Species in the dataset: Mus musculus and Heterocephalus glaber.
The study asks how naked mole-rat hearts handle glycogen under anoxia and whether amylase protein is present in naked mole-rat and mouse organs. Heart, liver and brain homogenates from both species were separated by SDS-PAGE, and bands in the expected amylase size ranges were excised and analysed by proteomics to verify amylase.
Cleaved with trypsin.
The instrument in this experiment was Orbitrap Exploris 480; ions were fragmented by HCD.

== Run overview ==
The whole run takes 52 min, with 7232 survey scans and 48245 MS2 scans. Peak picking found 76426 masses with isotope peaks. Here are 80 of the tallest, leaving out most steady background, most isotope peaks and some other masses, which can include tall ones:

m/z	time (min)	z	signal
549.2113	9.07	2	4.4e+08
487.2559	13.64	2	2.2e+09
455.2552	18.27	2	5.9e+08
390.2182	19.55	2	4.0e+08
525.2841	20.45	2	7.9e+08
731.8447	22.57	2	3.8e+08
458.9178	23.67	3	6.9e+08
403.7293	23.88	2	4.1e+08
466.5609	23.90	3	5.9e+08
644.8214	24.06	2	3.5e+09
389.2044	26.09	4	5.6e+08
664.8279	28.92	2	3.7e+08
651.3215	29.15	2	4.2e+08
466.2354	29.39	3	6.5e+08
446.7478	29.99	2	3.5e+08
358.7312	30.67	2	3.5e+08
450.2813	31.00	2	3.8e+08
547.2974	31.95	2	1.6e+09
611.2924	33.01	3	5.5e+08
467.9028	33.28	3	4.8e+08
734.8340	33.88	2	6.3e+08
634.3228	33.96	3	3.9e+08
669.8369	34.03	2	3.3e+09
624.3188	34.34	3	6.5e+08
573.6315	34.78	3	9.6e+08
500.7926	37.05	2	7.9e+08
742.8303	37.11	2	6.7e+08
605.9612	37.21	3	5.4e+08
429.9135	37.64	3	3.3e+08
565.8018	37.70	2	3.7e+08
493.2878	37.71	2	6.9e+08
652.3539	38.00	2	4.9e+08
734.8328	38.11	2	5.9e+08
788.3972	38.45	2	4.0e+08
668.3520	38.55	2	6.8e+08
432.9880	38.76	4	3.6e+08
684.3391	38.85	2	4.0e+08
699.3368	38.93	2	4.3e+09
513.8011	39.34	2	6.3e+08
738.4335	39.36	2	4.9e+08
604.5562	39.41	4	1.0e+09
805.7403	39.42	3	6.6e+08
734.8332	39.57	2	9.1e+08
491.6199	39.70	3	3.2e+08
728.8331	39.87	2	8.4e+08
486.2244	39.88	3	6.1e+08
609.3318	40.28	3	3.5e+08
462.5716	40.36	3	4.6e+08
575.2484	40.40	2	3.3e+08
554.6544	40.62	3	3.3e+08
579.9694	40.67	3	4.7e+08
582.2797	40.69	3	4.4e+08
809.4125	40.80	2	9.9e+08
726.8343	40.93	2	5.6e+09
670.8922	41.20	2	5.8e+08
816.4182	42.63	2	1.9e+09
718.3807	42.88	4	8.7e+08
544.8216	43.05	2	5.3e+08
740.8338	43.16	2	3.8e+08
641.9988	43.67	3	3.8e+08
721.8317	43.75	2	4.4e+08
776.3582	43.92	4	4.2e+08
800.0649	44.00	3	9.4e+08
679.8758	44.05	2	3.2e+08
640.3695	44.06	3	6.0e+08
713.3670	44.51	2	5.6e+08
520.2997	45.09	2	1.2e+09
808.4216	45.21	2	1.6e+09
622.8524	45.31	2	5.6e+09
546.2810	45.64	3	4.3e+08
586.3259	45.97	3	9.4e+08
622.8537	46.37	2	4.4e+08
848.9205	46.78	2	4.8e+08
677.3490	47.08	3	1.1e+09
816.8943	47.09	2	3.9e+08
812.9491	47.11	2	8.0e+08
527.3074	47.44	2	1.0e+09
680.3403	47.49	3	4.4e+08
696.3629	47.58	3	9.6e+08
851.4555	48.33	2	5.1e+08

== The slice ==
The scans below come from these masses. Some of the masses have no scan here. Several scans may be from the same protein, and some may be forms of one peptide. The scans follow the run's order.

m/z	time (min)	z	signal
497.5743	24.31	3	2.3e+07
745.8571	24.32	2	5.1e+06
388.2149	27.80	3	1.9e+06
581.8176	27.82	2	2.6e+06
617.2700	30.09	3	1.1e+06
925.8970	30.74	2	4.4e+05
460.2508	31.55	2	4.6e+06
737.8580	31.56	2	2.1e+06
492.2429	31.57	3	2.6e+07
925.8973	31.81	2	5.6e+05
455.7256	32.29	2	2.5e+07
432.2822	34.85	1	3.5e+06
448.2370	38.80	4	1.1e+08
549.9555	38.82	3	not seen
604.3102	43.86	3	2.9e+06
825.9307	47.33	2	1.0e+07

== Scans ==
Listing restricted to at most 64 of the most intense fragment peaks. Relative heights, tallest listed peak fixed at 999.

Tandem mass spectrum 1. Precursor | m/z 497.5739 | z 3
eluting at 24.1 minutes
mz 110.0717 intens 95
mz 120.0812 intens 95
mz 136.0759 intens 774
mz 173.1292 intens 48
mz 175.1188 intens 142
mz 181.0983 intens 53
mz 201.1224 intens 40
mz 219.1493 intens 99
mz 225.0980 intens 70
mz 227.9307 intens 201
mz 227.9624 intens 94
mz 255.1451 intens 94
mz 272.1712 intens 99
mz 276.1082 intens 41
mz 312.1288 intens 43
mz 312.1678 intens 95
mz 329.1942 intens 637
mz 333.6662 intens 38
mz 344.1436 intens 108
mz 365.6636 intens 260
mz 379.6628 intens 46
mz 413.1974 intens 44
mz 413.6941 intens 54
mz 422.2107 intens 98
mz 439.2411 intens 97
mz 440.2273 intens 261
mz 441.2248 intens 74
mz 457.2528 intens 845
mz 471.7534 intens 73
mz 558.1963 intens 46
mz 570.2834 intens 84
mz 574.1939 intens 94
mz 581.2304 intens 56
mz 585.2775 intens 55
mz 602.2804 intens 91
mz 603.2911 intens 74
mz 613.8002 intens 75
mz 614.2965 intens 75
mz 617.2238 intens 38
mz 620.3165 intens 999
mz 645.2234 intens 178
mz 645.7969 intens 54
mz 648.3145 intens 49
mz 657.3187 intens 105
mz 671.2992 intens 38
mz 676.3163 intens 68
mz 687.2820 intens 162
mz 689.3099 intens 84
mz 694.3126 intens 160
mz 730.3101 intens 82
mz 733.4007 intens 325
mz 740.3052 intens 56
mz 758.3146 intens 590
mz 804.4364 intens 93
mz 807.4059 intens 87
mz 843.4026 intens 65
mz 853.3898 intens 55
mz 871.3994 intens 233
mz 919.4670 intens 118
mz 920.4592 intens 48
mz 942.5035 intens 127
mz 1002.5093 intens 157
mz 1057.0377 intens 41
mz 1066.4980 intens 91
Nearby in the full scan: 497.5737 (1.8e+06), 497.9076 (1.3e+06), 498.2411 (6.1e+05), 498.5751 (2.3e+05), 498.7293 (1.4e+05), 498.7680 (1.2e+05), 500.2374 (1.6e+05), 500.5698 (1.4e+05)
Best candidate: LSSHM(+15.99)DALYQGPR, probability 0.99
Protein: Glucose-6-phosphate 1-dehydrogenase (G6pd, A0AAX6SHE7, Heterocephalus glaber)
Ions assigned: imm(H) (110.0717) | imm(Y) (136.0759) | a2 (173.1292) | y1 (175.1188) | b2 (201.1224) | internal SH (225.0980) | y2-NH3 (255.1451) | y2 (272.1712) | internal SSH (312.1288) | y3-NH3 (312.1678) | y3 (329.1942) | b6++ (344.1436) | b7++ (379.6628) | y4-H2O (439.2411) | y4-NH3 (440.2273) | y4 (457.2528) | y10-CH4SO++ (570.2834) | y10++ (602.2804) | y5-NH3 (603.2911) | y11-CH4SO++ (613.8002) | y11-CH4SO++ iso1 (614.2965) | y5 (620.3165) | y11++ (645.7969) | y12-CH4SO++ (657.3187) | b6 (687.2820) | y12++ (689.3099) | b7-CH4SO (694.3126) | y6 (733.4007) | b7-H2O (740.3052) | b7 (758.3146) | y7 (804.4364) | b8-CH4SO (807.4059) | a8 (843.4026) | b8-H2O (853.3898) | b8 (871.3994) | y8 (919.4670) | y9 (1066.4980)

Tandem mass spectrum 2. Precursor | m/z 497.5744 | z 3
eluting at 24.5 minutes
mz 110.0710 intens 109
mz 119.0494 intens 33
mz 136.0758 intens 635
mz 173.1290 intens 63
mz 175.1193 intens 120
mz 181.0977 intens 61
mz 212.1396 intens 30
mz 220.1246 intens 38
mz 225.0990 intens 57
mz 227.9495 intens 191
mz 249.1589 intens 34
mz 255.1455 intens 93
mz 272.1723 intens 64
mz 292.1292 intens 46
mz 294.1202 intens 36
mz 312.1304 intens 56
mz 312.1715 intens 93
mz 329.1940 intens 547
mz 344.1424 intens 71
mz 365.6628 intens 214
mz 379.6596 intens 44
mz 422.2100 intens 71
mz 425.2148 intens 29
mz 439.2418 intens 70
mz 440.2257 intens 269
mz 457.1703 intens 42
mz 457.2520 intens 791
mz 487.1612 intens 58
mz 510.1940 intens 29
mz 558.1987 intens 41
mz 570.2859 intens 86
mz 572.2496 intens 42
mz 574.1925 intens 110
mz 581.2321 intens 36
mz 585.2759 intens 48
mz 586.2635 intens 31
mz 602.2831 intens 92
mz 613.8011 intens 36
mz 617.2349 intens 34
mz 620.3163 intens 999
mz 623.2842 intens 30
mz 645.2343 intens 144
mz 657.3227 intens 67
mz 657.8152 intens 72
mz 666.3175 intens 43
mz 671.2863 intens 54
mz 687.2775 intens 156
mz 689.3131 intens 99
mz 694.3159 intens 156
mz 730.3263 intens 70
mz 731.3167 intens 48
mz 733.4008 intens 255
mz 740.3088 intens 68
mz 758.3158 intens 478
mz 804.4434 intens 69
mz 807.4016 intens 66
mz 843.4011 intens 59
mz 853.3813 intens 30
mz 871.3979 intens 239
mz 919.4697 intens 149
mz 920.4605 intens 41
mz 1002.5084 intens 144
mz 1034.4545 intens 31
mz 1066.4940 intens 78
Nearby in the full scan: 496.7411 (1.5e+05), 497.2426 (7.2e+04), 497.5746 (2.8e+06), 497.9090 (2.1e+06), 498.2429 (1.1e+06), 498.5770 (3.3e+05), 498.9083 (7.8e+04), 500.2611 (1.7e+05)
Same precursor as scan 1 and at about the same time. Shared peaks include scan 1's y4, y5, y6, y7, y8, y9, y10++ and y12++.
Best candidate: LSSHM(+15.99)DALYQGPR, probability 0.99
Protein: Glucose-6-phosphate 1-dehydrogenase (G6pd, A0AAX6SHE7, Heterocephalus glaber)
Ions assigned: imm(H) (110.0710) | imm(Y) (136.0758) | a2 (173.1290) | y1 (175.1193) | internal SH (225.0990) | y2-NH3 (255.1455) | y2 (272.1723) | internal YQ (292.1292) | internal SSH-H2O (294.1202) | internal SSH (312.1304) | y3 (329.1940) | b6++ (344.1424) | b7++ (379.6596) | b4 (425.2148) | y4-H2O (439.2418) | y4-NH3 (440.2257) | y4 (457.2520) | internal SHM(+15.99)D (487.1612) | y10-CH4SO++ (570.2859) | b5 (572.2496) | y10++ (602.2831) | y5 (620.3163) | b6 (687.2775) | y12++ (689.3131) | b7-CH4SO (694.3159) | y6 (733.4008) | b7-H2O (740.3088) | b7 (758.3158) | y7 (804.4434) | b8-CH4SO (807.4016) | a8 (843.4011) | b8-H2O (853.3813) | b8 (871.3979) | y8 (919.4697) | y9-CH4SO (1002.5084) | b9 (1034.4545) | y9 (1066.4940)

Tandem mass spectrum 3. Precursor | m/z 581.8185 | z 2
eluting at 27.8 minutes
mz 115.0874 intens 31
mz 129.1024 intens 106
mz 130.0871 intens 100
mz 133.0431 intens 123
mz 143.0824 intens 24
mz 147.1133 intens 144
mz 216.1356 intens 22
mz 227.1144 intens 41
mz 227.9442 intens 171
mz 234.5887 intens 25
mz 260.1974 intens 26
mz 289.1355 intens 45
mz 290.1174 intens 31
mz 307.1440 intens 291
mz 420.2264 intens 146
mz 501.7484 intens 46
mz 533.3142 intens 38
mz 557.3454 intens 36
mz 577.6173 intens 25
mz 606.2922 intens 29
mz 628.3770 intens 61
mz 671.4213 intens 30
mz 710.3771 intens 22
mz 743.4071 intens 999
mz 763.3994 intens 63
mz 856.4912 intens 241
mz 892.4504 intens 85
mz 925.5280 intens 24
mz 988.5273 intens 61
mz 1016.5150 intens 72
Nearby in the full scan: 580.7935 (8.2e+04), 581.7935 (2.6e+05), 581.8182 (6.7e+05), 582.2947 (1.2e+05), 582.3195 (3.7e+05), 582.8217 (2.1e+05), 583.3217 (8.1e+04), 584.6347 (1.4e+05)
Best candidate: SRLTVADIC(+57.02)K, probability 0.99
Protein: Glucose-6-phosphate 1-dehydrogenase (G6pd, A0AAX6SHE7, Heterocephalus glaber)
Ions assigned: y1-H2O (129.1024) | y1-NH3 (130.0871) | imm(C(cam)) (133.0431) | y1 (147.1133) | b2-NH3 (227.1144) | y2-H2O (289.1355) | y2-NH3 (290.1174) | y2 (307.1440) | y3 (420.2264) | b5 (557.3454) | y5 (606.2922) | b6 (628.3770) | b7 (743.4071) | b8 (856.4912) | a9 (988.5273) | b9 (1016.5150)

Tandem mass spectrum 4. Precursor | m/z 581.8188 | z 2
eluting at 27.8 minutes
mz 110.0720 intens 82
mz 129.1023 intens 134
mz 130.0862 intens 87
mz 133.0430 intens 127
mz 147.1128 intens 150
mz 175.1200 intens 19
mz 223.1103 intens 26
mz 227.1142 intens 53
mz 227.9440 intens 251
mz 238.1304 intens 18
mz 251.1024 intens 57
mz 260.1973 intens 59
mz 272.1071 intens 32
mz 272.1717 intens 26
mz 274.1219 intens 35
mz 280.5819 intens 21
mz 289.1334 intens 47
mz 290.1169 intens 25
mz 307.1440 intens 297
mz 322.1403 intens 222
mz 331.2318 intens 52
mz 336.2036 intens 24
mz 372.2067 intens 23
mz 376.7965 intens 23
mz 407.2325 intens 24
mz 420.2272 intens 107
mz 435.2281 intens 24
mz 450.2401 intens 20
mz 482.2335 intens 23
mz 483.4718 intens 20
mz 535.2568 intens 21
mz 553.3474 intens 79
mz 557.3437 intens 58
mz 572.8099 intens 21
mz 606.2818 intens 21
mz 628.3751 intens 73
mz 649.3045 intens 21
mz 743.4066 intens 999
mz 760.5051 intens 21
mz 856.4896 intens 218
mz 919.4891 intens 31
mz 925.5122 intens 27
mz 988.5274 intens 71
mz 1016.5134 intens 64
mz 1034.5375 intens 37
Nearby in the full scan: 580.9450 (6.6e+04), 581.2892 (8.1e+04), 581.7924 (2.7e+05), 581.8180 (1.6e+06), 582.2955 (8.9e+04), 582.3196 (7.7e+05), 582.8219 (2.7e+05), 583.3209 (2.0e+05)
Same precursor as scan 3 and at about the same time. The peaks in common include scan 3's b6, b7, b8, b9, y1, y2, y3 and y5.
Best candidate: SRLTVADIC(+57.02)K, probability 0.99
Protein: Glucose-6-phosphate 1-dehydrogenase (G6pd, A0AAX6SHE7, Heterocephalus glaber)
Ions assigned: y1-H2O (129.1023) | y1-NH3 (130.0862) | imm(C(cam)) (133.0430) | y1 (147.1128) | b2-NH3 (227.1142) | internal IC(+57.02) (274.1219) | y2-H2O (289.1334) | y2-NH3 (290.1169) | y2 (307.1440) | b7++ (372.2067) | y3 (420.2272) | y4 (535.2568) | b5 (557.3437) | p-H2O++ (572.8099) | y5 (606.2818) | b6 (628.3751) | b7 (743.4066) | b8 (856.4896) | y8 (919.4891) | a9 (988.5274) | b9 (1016.5134)

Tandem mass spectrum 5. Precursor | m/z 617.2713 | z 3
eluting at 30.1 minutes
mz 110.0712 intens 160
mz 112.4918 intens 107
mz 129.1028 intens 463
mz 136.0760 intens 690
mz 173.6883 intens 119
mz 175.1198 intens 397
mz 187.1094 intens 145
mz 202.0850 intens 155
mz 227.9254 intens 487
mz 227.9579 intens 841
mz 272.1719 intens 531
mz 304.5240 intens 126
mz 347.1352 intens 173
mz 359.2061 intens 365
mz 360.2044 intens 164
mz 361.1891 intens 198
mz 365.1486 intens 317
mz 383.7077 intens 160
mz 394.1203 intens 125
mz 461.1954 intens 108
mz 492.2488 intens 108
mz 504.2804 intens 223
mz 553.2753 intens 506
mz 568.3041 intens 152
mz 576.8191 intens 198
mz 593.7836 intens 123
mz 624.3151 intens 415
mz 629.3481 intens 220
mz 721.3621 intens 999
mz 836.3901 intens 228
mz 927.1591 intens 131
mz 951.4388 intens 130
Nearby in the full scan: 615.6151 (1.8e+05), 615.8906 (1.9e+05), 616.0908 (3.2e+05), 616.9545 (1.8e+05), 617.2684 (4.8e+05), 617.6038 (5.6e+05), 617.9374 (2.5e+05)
Best candidate: NSYVSGQYDDPASYQR, probability 0.90
Protein: Glucose-6-phosphate 1-dehydrogenase (G6pd, A0AAX6SHE7, Heterocephalus glaber)
Ions assigned: imm(Y) (136.0760) | y1 (175.1198) | internal VS (187.1094) | b2 (202.0850) | b3-H2O (347.1352) | y6++ (361.1891) | b3 (365.1486) | y4 (553.2753) | y5 (624.3151) | y6 (721.3621) | y7 (836.3901) | y8 (951.4388)

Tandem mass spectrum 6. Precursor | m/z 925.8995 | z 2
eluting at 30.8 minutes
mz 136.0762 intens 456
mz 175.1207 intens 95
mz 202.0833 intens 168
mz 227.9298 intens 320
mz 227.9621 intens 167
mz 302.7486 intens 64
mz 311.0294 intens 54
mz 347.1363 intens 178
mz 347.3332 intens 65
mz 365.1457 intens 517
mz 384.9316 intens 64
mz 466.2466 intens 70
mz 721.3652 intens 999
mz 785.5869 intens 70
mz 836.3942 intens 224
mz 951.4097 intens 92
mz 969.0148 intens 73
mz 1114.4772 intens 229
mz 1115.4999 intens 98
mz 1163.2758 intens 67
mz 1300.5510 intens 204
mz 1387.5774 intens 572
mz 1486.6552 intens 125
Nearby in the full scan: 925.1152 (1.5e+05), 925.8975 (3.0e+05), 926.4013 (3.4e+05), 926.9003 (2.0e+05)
Against scan 5, this peptide measures about 0.99 Da heavier. The peaks in common include that scan's b2, b3, y1, y6 and y7.
Best candidate: NSYVSGQ(+0.98)YDDPASYQR, probability 0.98
Protein: Glucose-6-phosphate 1-dehydrogenase (G6pd, A0AAX6SHE7, Heterocephalus glaber)
Ions assigned: imm(Y) (136.0762) | y1 (175.1207) | b2 (202.0833) | b3-H2O (347.1363) | b3 (365.1457) | y3 (466.2466) | y6 (721.3652) | y7 (836.3942) | y8 (951.4097) | y9 (1114.4772) | y11 (1300.5510) | y12 (1387.5774) | y13 (1486.6552)

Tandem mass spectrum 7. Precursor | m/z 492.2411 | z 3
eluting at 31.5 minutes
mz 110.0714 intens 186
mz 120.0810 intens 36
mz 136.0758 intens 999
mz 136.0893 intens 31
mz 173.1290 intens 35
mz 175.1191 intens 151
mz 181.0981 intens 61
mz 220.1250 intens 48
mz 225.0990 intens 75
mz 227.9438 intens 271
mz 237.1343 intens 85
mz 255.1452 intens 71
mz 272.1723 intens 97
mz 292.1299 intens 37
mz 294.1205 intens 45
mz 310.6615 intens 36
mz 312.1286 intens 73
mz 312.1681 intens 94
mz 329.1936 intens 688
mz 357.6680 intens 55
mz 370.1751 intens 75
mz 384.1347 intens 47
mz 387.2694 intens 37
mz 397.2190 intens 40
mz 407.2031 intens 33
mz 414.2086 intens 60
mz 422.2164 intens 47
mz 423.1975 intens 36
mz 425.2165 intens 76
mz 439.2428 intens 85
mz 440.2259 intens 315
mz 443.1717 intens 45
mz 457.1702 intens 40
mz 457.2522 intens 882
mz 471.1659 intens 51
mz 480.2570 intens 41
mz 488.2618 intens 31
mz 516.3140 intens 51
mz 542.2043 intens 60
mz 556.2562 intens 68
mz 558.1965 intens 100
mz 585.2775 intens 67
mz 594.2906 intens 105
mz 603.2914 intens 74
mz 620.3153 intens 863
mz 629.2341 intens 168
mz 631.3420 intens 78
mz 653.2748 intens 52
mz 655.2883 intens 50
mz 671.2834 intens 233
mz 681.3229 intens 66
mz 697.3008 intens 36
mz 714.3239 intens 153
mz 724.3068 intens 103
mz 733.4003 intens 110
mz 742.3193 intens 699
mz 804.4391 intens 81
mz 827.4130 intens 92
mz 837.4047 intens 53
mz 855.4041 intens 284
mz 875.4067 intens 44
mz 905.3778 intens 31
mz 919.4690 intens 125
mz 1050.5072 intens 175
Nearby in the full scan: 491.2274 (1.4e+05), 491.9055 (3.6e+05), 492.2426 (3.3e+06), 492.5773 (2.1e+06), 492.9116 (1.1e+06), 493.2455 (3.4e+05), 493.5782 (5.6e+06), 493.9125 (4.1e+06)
Relative to scan 1, the neutral mass is about 16.00 Da lighter. Recurring here: that scan's y1, y2, y3, y4, y5, y6, y7 and y8. Moved by the same mass, divided by the ion's charge: that scan's b6 to 671.2834, b7 to 742.3193, b8 to 855.4041, y9 to 1050.5072, y10++ to 594.2906.
Best candidate: LSSHMDALYQGPR, probability 0.99
Protein: Glucose-6-phosphate 1-dehydrogenase (G6pd, A0AAX6SHE7, Heterocephalus glaber)
Ions assigned: imm(H) (110.0714) | imm(Y) (136.0758) | a2 (173.1290) | y1 (175.1191) | internal SH (225.0990) | y2-NH3 (255.1452) | y2 (272.1723) | internal YQ (292.1299) | internal SSH-H2O (294.1205) | y5++ (310.6615) | internal SSH (312.1286) | y3-NH3 (312.1681) | y3 (329.1936) | internal HMD (384.1347) | a4 (397.2190) | b4-H2O (407.2031) | b4 (425.2165) | y4-H2O (439.2428) | y4-NH3 (440.2259) | internal SSHM (443.1717) | y4 (457.2522) | internal SHMD (471.1659) | b5 (556.2562) | y10-H2O++ (585.2775) | y10++ (594.2906) | y5-NH3 (603.2914) | y5 (620.3153) | b6-H2O (653.2748) | b6 (671.2834) | y12++ (681.3229) | a7 (714.3239) | b7-H2O (724.3068) | y6 (733.4003) | b7 (742.3193) | y7 (804.4391) | a8 (827.4130) | b8 (855.4041) | y8 (919.4690) | y9 (1050.5072)

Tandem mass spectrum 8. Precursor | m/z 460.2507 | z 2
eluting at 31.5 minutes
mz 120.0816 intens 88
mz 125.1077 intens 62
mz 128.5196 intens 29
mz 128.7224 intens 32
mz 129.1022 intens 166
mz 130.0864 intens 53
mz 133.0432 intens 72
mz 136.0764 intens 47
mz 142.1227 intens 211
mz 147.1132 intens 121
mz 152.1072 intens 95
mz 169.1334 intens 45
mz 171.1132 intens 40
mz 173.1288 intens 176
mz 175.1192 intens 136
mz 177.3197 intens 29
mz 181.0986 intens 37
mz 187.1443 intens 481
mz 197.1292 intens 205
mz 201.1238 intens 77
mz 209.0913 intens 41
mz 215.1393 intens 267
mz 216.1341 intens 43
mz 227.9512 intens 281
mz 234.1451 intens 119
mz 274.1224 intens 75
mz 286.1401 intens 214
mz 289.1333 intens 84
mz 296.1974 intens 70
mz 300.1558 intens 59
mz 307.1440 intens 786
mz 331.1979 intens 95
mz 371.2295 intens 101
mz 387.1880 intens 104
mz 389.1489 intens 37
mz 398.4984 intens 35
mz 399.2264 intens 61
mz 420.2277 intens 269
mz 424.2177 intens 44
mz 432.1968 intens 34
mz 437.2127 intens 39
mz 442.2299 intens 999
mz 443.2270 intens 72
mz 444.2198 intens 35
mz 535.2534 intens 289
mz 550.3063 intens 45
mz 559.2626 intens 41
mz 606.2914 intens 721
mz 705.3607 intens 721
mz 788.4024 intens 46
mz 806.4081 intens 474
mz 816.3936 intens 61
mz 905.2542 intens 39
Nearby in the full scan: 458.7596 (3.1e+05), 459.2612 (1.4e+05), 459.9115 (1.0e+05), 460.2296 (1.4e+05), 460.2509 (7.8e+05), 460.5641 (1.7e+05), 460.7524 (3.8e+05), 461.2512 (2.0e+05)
Relative to scan 3, the neutral mass is about 243.14 Da lighter. The peaks in common include that scan's y1, y2, y3 and y5.
Best candidate: LTVADIC(+57.02)K, probability 0.99
Protein: Glucose-6-phosphate 1-dehydrogenase (G6pd, A0AAX6SHE7, Heterocephalus glaber)
Ions assigned: y1-H2O (129.1022) | y1-NH3 (130.0864) | imm(C(cam)) (133.0432) | y1 (147.1132) | internal VA (171.1132) | internal TV-CO (173.1288) | a2 (187.1443) | b2-H2O (197.1292) | internal TV (201.1238) | b2 (215.1393) | internal IC(+57.02) (274.1224) | internal VAD (286.1401) | y2-H2O (289.1333) | b3-H2O (296.1974) | internal ADI (300.1558) | y2 (307.1440) | internal TVAD (387.1880) | internal DIC(+57.02) (389.1489) | internal VADI (399.2264) | y3 (420.2277) | y4 (535.2534) | y5 (606.2914) | y6 (705.3607) | y7-H2O (788.4024) | y7 (806.4081)

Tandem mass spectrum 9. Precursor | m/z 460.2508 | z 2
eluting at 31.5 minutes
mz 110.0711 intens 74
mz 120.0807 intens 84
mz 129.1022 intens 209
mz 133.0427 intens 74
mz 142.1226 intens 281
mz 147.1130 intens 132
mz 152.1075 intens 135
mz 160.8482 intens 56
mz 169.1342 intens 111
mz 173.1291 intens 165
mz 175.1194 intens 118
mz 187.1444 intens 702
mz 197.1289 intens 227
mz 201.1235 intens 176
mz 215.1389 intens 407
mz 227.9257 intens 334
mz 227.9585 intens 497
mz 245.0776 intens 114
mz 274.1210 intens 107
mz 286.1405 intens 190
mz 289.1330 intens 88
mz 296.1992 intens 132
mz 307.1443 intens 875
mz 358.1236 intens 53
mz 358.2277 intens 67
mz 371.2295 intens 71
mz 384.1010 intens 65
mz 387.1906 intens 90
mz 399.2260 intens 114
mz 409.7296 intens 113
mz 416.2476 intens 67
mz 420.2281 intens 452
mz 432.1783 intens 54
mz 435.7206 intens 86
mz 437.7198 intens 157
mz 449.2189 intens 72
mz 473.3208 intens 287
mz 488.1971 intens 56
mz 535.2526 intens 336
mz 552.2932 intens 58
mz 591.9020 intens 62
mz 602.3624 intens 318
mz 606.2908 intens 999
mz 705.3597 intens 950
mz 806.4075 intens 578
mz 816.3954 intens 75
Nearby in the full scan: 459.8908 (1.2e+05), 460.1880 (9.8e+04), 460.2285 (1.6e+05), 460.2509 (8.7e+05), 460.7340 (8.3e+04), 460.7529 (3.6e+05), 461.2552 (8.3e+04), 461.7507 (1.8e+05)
The same precursor as scan 8 and at about the same time. Shared peaks include that scan's b2, y1, y2, y3, y4, y5, y6 and y7.
Best candidate: LTVADIC(+57.02)K, probability 0.99
Protein: Glucose-6-phosphate 1-dehydrogenase (G6pd, A0AAX6SHE7, Heterocephalus glaber)
Ions assigned: y1-H2O (129.1022) | imm(C(cam)) (133.0427) | y1 (147.1130) | internal TV-CO (173.1291) | a2 (187.1444) | b2-H2O (197.1289) | internal TV (201.1235) | b2 (215.1389) | internal IC(+57.02) (274.1210) | internal VAD (286.1405) | y2-H2O (289.1330) | b3-H2O (296.1992) | y2 (307.1443) | internal VADI (399.2260) | y3 (420.2281) | y4 (535.2526) | y5 (606.2908) | y6 (705.3597) | y7 (806.4075)

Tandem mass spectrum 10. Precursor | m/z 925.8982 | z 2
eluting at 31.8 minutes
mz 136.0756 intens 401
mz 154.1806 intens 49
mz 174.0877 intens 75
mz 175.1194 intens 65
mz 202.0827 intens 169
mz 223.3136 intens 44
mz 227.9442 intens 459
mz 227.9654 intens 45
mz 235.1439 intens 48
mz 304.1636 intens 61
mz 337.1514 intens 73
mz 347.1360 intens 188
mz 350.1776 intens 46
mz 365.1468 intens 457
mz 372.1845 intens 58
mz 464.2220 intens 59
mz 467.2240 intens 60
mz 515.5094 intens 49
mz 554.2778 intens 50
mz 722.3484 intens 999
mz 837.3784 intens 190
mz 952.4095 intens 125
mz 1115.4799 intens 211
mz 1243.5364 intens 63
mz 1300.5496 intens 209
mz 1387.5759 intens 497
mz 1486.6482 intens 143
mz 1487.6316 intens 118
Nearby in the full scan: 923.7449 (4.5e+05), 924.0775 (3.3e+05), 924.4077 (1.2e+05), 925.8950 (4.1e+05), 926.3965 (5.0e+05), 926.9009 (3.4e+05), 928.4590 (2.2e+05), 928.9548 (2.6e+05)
The same precursor as scan 6. A modification may sit on another residue here, which would move the fragments between the two sites. The peaks in common include that scan's b2, b3, y1, y11, y12 and y13.
Best candidate: NSYVSGQYDDPASYQ(+0.98)R, probability 0.98
Protein: Glucose-6-phosphate 1-dehydrogenase (G6pd, A0AAX6SHE7, Heterocephalus glaber)
Ions assigned: imm(Y) (136.0756) | a2 (174.0877) | y1 (175.1194) | b2 (202.0827) | y2 (304.1636) | a3 (337.1514) | b3-H2O (347.1360) | b3 (365.1468) | b4 (464.2220) | y3 (467.2240) | y6 (722.3484) | y7 (837.3784) | y8 (952.4095) | y9 (1115.4799) | y10 (1243.5364) | y11 (1300.5496) | y12 (1387.5759) | y13 (1486.6482)

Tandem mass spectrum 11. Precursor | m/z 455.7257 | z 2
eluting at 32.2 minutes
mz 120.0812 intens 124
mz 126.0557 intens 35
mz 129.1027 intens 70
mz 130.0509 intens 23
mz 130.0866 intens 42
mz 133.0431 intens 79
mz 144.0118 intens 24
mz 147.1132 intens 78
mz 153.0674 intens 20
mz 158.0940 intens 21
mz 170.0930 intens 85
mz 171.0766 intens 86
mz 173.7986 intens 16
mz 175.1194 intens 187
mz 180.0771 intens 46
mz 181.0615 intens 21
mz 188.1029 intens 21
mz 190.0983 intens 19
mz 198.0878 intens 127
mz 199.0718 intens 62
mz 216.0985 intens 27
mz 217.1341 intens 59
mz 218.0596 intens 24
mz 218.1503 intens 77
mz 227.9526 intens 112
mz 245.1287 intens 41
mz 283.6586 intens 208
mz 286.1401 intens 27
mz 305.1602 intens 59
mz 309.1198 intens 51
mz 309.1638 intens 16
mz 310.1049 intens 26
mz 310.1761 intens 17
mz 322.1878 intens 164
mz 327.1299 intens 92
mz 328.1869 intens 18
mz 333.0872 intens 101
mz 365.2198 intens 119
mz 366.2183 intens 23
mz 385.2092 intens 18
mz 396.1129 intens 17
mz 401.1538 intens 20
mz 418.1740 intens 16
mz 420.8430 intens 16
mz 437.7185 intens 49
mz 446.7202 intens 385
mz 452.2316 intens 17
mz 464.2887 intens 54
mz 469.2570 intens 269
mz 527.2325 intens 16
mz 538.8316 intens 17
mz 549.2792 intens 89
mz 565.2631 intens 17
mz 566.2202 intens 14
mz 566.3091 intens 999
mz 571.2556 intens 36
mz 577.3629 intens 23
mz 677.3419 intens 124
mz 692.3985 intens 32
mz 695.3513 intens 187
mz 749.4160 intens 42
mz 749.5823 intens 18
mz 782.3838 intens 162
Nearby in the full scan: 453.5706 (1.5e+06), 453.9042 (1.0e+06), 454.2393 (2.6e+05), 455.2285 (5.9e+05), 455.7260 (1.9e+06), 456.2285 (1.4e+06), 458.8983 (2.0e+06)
Best candidate: QSEPFFR, probability 0.99
Protein: Glucose-6-phosphate 1-dehydrogenase (G6pd, A0AAX6SHE7, Heterocephalus glaber)
Ions assigned: imm(F) (120.0812) | y1-NH3 (158.0940) | y1 (175.1194) | a2 (188.1029) | b2-H2O (198.0878) | b2-NH3 (199.0718) | b2 (216.0985) | internal PF-CO (217.1341) | internal PF (245.1287) | y4++ (283.6586) | y2-NH3 (305.1602) | y2 (322.1878) | b3-H2O (327.1299) | p-H2O++ (446.7202) | y3-NH3 (452.2316) | y3 (469.2570) | y4-NH3 (549.2792) | y4 (566.3091) | b5-H2O (571.2556) | y5-H2O (677.3419) | y5 (695.3513) | y6 (782.3838)

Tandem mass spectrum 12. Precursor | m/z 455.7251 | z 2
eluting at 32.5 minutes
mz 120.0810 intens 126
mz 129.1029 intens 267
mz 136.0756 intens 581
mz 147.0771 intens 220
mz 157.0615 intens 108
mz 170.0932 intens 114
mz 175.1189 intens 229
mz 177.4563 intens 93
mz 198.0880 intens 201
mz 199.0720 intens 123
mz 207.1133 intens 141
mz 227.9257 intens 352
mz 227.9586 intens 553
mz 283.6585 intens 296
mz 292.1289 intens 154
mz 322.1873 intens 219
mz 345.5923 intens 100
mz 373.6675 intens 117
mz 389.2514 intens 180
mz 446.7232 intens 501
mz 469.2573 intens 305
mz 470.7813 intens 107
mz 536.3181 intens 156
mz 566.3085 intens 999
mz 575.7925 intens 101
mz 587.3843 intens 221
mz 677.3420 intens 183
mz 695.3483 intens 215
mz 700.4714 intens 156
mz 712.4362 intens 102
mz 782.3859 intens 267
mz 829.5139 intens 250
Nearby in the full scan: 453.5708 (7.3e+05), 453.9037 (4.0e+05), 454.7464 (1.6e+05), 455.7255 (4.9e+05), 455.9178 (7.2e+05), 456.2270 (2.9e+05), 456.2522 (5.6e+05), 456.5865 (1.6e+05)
Same precursor as scan 11 and at about the same time. The peaks in common include that scan's y1, y2, y3, y4, y4++, y5 and y6.
Best candidate: QSEPFFR, probability 0.99
Protein: Glucose-6-phosphate 1-dehydrogenase (G6pd, A0AAX6SHE7, Heterocephalus glaber)
Ions assigned: imm(F) (120.0810) | y1 (175.1189) | b2-H2O (198.0880) | b2-NH3 (199.0720) | y4++ (283.6585) | y2 (322.1873) | p-H2O++ (446.7232) | y3 (469.2573) | y4 (566.3085) | y5-H2O (677.3420) | y5 (695.3483) | y6 (782.3859)

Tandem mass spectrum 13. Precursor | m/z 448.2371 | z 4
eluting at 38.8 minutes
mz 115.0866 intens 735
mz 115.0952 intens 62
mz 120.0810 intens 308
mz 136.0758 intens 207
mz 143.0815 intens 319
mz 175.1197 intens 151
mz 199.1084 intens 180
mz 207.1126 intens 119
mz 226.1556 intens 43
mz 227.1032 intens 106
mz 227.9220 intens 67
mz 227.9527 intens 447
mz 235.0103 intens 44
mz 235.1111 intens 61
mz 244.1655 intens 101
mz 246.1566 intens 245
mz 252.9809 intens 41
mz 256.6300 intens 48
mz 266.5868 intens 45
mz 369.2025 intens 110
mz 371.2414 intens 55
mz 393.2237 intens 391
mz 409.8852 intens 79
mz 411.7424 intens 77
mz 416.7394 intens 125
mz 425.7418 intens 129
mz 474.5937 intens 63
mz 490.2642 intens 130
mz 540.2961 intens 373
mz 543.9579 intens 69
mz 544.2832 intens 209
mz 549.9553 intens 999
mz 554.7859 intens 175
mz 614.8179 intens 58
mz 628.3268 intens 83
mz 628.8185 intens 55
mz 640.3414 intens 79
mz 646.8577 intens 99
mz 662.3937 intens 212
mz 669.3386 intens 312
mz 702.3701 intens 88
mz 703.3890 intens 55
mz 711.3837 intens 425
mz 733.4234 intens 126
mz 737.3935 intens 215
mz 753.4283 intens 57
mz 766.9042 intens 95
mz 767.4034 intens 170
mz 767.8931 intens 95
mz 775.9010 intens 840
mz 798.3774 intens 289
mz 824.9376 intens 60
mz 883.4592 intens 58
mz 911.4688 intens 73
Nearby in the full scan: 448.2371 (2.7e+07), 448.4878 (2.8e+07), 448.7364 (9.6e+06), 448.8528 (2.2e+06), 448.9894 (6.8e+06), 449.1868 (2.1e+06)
Best candidate: AAPEERPKLEEFFAR, probability 0.99
Protein: Glucose-6-phosphate 1-dehydrogenase (G6pd, A0AAX6SHE7, Heterocephalus glaber)
Ions assigned: a2 (115.0866) | imm(F) (120.0810) | b2 (143.0815) | y1 (175.1197) | internal PE-CO (199.1084) | internal PK (226.1556) | internal PE (227.1032) | y2 (246.1566) | y3 (393.2237) | y11+++ (474.5937) | y4 (540.2961) | y13+++ (549.9553) | y10++ (646.8577) | y5 (669.3386) | y11-H2O++ (702.3701) | y11++ (711.3837) | internal PEERPK (737.3935) | y12-H2O++ (766.9042) | y12-NH3++ (767.4034) | y12++ (775.9010) | y6 (798.3774) | y7 (911.4688)

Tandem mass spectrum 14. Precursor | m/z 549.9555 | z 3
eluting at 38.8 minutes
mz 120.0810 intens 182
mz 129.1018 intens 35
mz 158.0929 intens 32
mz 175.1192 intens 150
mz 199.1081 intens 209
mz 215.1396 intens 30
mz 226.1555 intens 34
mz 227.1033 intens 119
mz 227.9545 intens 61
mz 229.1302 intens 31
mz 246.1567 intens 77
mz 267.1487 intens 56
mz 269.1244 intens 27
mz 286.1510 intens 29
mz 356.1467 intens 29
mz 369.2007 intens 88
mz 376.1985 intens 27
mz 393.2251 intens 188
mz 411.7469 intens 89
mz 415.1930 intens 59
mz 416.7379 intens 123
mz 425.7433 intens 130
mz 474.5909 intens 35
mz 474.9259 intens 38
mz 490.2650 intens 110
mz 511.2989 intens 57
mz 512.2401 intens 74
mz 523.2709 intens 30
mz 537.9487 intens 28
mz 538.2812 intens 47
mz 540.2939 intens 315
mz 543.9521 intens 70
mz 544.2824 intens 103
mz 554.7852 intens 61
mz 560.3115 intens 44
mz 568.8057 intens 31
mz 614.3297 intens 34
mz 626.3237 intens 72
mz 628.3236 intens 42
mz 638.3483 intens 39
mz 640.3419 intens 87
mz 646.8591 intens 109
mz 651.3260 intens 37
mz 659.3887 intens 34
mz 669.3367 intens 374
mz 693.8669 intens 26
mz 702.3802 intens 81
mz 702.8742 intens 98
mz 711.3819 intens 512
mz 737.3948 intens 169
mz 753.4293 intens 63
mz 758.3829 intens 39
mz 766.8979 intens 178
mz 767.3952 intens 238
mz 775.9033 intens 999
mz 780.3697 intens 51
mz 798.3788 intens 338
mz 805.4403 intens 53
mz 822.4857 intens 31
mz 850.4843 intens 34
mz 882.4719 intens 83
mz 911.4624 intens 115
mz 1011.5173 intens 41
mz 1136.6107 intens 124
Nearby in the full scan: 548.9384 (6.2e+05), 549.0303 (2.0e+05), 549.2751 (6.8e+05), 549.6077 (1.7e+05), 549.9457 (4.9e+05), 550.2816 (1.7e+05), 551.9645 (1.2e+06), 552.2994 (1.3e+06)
Compared with scan 13, the neutral mass is about 142.07 Da lighter. Shared peaks include scan 13's y4, y5, y6, y7, y10++, y11++, y11+++ and y12++.
Best candidate: PEERPKLEEFFAR, probability 0.99
Protein: Glucose-6-phosphate 1-dehydrogenase (G6pd, A0AAX6SHE7, Heterocephalus glaber)
Ions assigned: imm(F) (120.0810) | y1-NH3 (158.0929) | y1 (175.1192) | a2 (199.1081) | internal PK (226.1555) | b2 (227.1033) | y2-NH3 (229.1302) | y2 (246.1567) | internal ER (286.1510) | b3 (356.1467) | b6++ (369.2007) | y3-NH3 (376.1985) | y3 (393.2251) | internal EER (415.1930) | b7-H2O++ (416.7379) | b7++ (425.7433) | y11+++ (474.5909) | y11+++ iso1 (474.9259) | b8++ (490.2650) | internal ERPK (511.2989) | y4-NH3 (523.2709) | y4 (540.2939) | p-H2O+++ (543.9521) | p-NH3+++ (544.2824) | b9++ (554.7852) | y9++ (568.8057) | b10++ (628.3236) | y10-NH3++ (638.3483) | y10++ (646.8591) | y5-H2O (651.3260) | y5 (669.3367) | y11-H2O++ (702.3802) | y11-NH3++ (702.8742) | y11++ (711.3819) | b6 (737.3948) | y12-H2O++ (766.8979) | y12-NH3++ (767.3952) | y12++ (775.9033) | y6-H2O (780.3697) | y6 (798.3788) | a7 (822.4857) | b7 (850.4843) | y7 (911.4624) | y9 (1136.6107)

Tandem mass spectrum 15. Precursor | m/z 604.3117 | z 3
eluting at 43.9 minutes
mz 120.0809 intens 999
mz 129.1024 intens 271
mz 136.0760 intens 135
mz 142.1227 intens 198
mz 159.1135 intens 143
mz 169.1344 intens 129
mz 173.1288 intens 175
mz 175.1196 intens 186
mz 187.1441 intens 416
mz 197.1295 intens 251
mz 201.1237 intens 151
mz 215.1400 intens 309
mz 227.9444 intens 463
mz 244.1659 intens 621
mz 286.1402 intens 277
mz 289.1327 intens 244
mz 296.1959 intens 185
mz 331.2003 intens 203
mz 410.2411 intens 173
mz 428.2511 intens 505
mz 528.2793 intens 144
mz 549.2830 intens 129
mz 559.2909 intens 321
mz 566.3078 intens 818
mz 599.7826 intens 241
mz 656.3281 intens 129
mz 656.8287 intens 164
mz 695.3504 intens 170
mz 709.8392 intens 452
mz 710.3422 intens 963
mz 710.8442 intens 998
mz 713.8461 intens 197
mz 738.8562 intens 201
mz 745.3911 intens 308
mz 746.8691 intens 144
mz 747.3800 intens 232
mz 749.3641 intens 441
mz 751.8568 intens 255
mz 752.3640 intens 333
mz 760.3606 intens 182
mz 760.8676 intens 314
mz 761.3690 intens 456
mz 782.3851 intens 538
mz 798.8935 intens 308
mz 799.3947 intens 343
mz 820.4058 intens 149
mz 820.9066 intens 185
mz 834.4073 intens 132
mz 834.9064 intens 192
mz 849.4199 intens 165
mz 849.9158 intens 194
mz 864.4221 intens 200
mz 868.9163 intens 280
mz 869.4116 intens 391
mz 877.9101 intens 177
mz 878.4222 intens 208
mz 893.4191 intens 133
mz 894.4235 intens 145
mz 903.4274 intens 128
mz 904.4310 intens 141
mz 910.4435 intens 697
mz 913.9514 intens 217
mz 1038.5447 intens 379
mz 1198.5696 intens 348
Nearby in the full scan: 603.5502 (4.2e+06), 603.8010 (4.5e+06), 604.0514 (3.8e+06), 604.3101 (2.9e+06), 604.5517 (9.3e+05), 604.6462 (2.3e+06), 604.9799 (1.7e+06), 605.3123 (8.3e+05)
Compared with scan 9, this peptide measures about 891.43 Da heavier. Shared peaks include that scan's b2. Shifted by that mass: that scan's y1 to 1038.5447 (y8 here), y2 to 1198.5696 (y9 here).
Best candidate: LTVADIC(+57.02)KQSEPFFR, probability 0.99
Protein: Glucose-6-phosphate 1-dehydrogenase (G6pd, A0AAX6SHE7, Heterocephalus glaber)
Ions assigned: imm(F) (120.0809) | y1 (175.1196) | a2 (187.1441) | b2-H2O (197.1295) | b2 (215.1400) | internal VAD (286.1402) | b3-H2O (296.1959) | y4-NH3 (549.2830) | y4 (566.3078) | y9++ (599.7826) | y10++ (656.3281) | y10++ iso1 (656.8287) | y5 (695.3504) | y11++ (713.8461) | y12++ (749.3641) | y6 (782.3851) | y13++ (798.8935) | y13++ iso1 (799.3947) | y14++ (849.4199) | y14++ iso1 (849.9158) | y7-NH3 (893.4191) | y7-NH3 iso1 (894.4235) | y7 (910.4435) | y8 (1038.5447) | y9 (1198.5696)

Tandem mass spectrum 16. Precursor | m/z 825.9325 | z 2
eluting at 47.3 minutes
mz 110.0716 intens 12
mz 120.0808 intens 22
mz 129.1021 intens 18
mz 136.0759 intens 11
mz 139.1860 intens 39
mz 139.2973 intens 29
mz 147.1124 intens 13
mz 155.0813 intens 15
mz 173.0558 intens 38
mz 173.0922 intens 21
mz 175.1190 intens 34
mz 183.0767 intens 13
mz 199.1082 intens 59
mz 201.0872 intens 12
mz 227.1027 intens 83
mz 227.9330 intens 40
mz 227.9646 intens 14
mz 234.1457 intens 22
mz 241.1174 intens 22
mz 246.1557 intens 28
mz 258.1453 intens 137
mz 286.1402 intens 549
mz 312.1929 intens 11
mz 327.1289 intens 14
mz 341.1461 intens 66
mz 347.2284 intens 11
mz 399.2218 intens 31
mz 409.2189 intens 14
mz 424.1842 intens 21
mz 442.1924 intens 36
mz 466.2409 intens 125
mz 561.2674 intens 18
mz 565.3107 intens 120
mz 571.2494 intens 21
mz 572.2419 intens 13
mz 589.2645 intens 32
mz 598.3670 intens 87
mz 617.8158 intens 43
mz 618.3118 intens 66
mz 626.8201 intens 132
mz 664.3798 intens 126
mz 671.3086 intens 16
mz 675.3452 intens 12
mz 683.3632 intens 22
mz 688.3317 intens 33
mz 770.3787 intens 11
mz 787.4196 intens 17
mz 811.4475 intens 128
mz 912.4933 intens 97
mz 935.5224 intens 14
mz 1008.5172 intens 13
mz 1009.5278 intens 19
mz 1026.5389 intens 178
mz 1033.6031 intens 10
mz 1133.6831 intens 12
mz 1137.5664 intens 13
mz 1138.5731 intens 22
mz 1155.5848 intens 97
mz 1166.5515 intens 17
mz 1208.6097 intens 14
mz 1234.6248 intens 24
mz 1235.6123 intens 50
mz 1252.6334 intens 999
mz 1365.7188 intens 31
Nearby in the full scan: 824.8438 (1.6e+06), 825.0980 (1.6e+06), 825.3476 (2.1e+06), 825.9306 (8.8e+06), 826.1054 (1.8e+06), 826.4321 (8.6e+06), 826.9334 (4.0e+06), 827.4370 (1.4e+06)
Best candidate: DGLLPENTFVVGYAR, probability 0.99
Protein: Glucose-6-phosphate 1-dehydrogenase (G6pd, A0AAX6SHE7, Heterocephalus glaber)
Ions assigned: imm(F) (120.0808) | imm(Y) (136.0759) | b2 (173.0558) | y1 (175.1190) | internal PE-CO (199.1082) | internal PE (227.1027) | y2 (246.1557) | a3 (258.1453) | b3 (286.1402) | internal PEN (341.1461) | b4 (399.2218) | y3 (409.2189) | internal PENT (442.1924) | y4 (466.2409) | y5 (565.3107) | internal PENTF (589.2645) | y11-H2O++ (617.8158) | y11-NH3++ (618.3118) | y11++ (626.8201) | y6 (664.3798) | y12++ (683.3632) | internal PENTFV (688.3317) | y7 (811.4475) | y8 (912.4933) | y9 (1026.5389) | y10-H2O (1137.5664) | y10 (1155.5848) | y11-H2O (1234.6248) | y11-NH3 (1235.6123) | y11 (1252.6334) | y12 (1365.7188)

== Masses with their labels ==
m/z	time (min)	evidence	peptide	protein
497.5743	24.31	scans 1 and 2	LSSHM(+15.99)DALYQGPR	G6pd
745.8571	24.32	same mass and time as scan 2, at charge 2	LSSHM(+15.99)DALYQGPR	G6pd
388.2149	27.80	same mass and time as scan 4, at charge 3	SRLTVADIC(+57.02)K	G6pd
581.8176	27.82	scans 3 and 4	SRLTVADIC(+57.02)K	G6pd
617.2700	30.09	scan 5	NSYVSGQYDDPASYQR	G6pd
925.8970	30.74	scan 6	NSYVSGQ(+0.98)YDDPASYQR	G6pd
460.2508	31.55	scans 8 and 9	LTVADIC(+57.02)K	G6pd
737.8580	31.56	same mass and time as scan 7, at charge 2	LSSHMDALYQGPR	G6pd
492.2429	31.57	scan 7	LSSHMDALYQGPR	G6pd
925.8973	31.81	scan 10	NSYVSGQYDDPASYQ(+0.98)R	G6pd
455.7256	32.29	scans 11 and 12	QSEPFFR	G6pd
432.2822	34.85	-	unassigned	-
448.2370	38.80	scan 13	AAPEERPKLEEFFAR	G6pd
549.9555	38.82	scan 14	PEERPKLEEFFAR	G6pd
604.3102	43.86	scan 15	LTVADIC(+57.02)KQSEPFFR	G6pd
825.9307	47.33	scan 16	DGLLPENTFVVGYAR	G6pd

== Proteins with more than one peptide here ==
- Scans 1, 2, 3, 4, 5, 6, 7, 8, 9, 10, 11, 12, 13, 14, 15 and 16: 9 peptides of Glucose-6-phosphate 1-dehydrogenase (G6pd, A0AAX6SHE7, Heterocephalus glaber). These scans cover residues 89-164 of its 546 residues.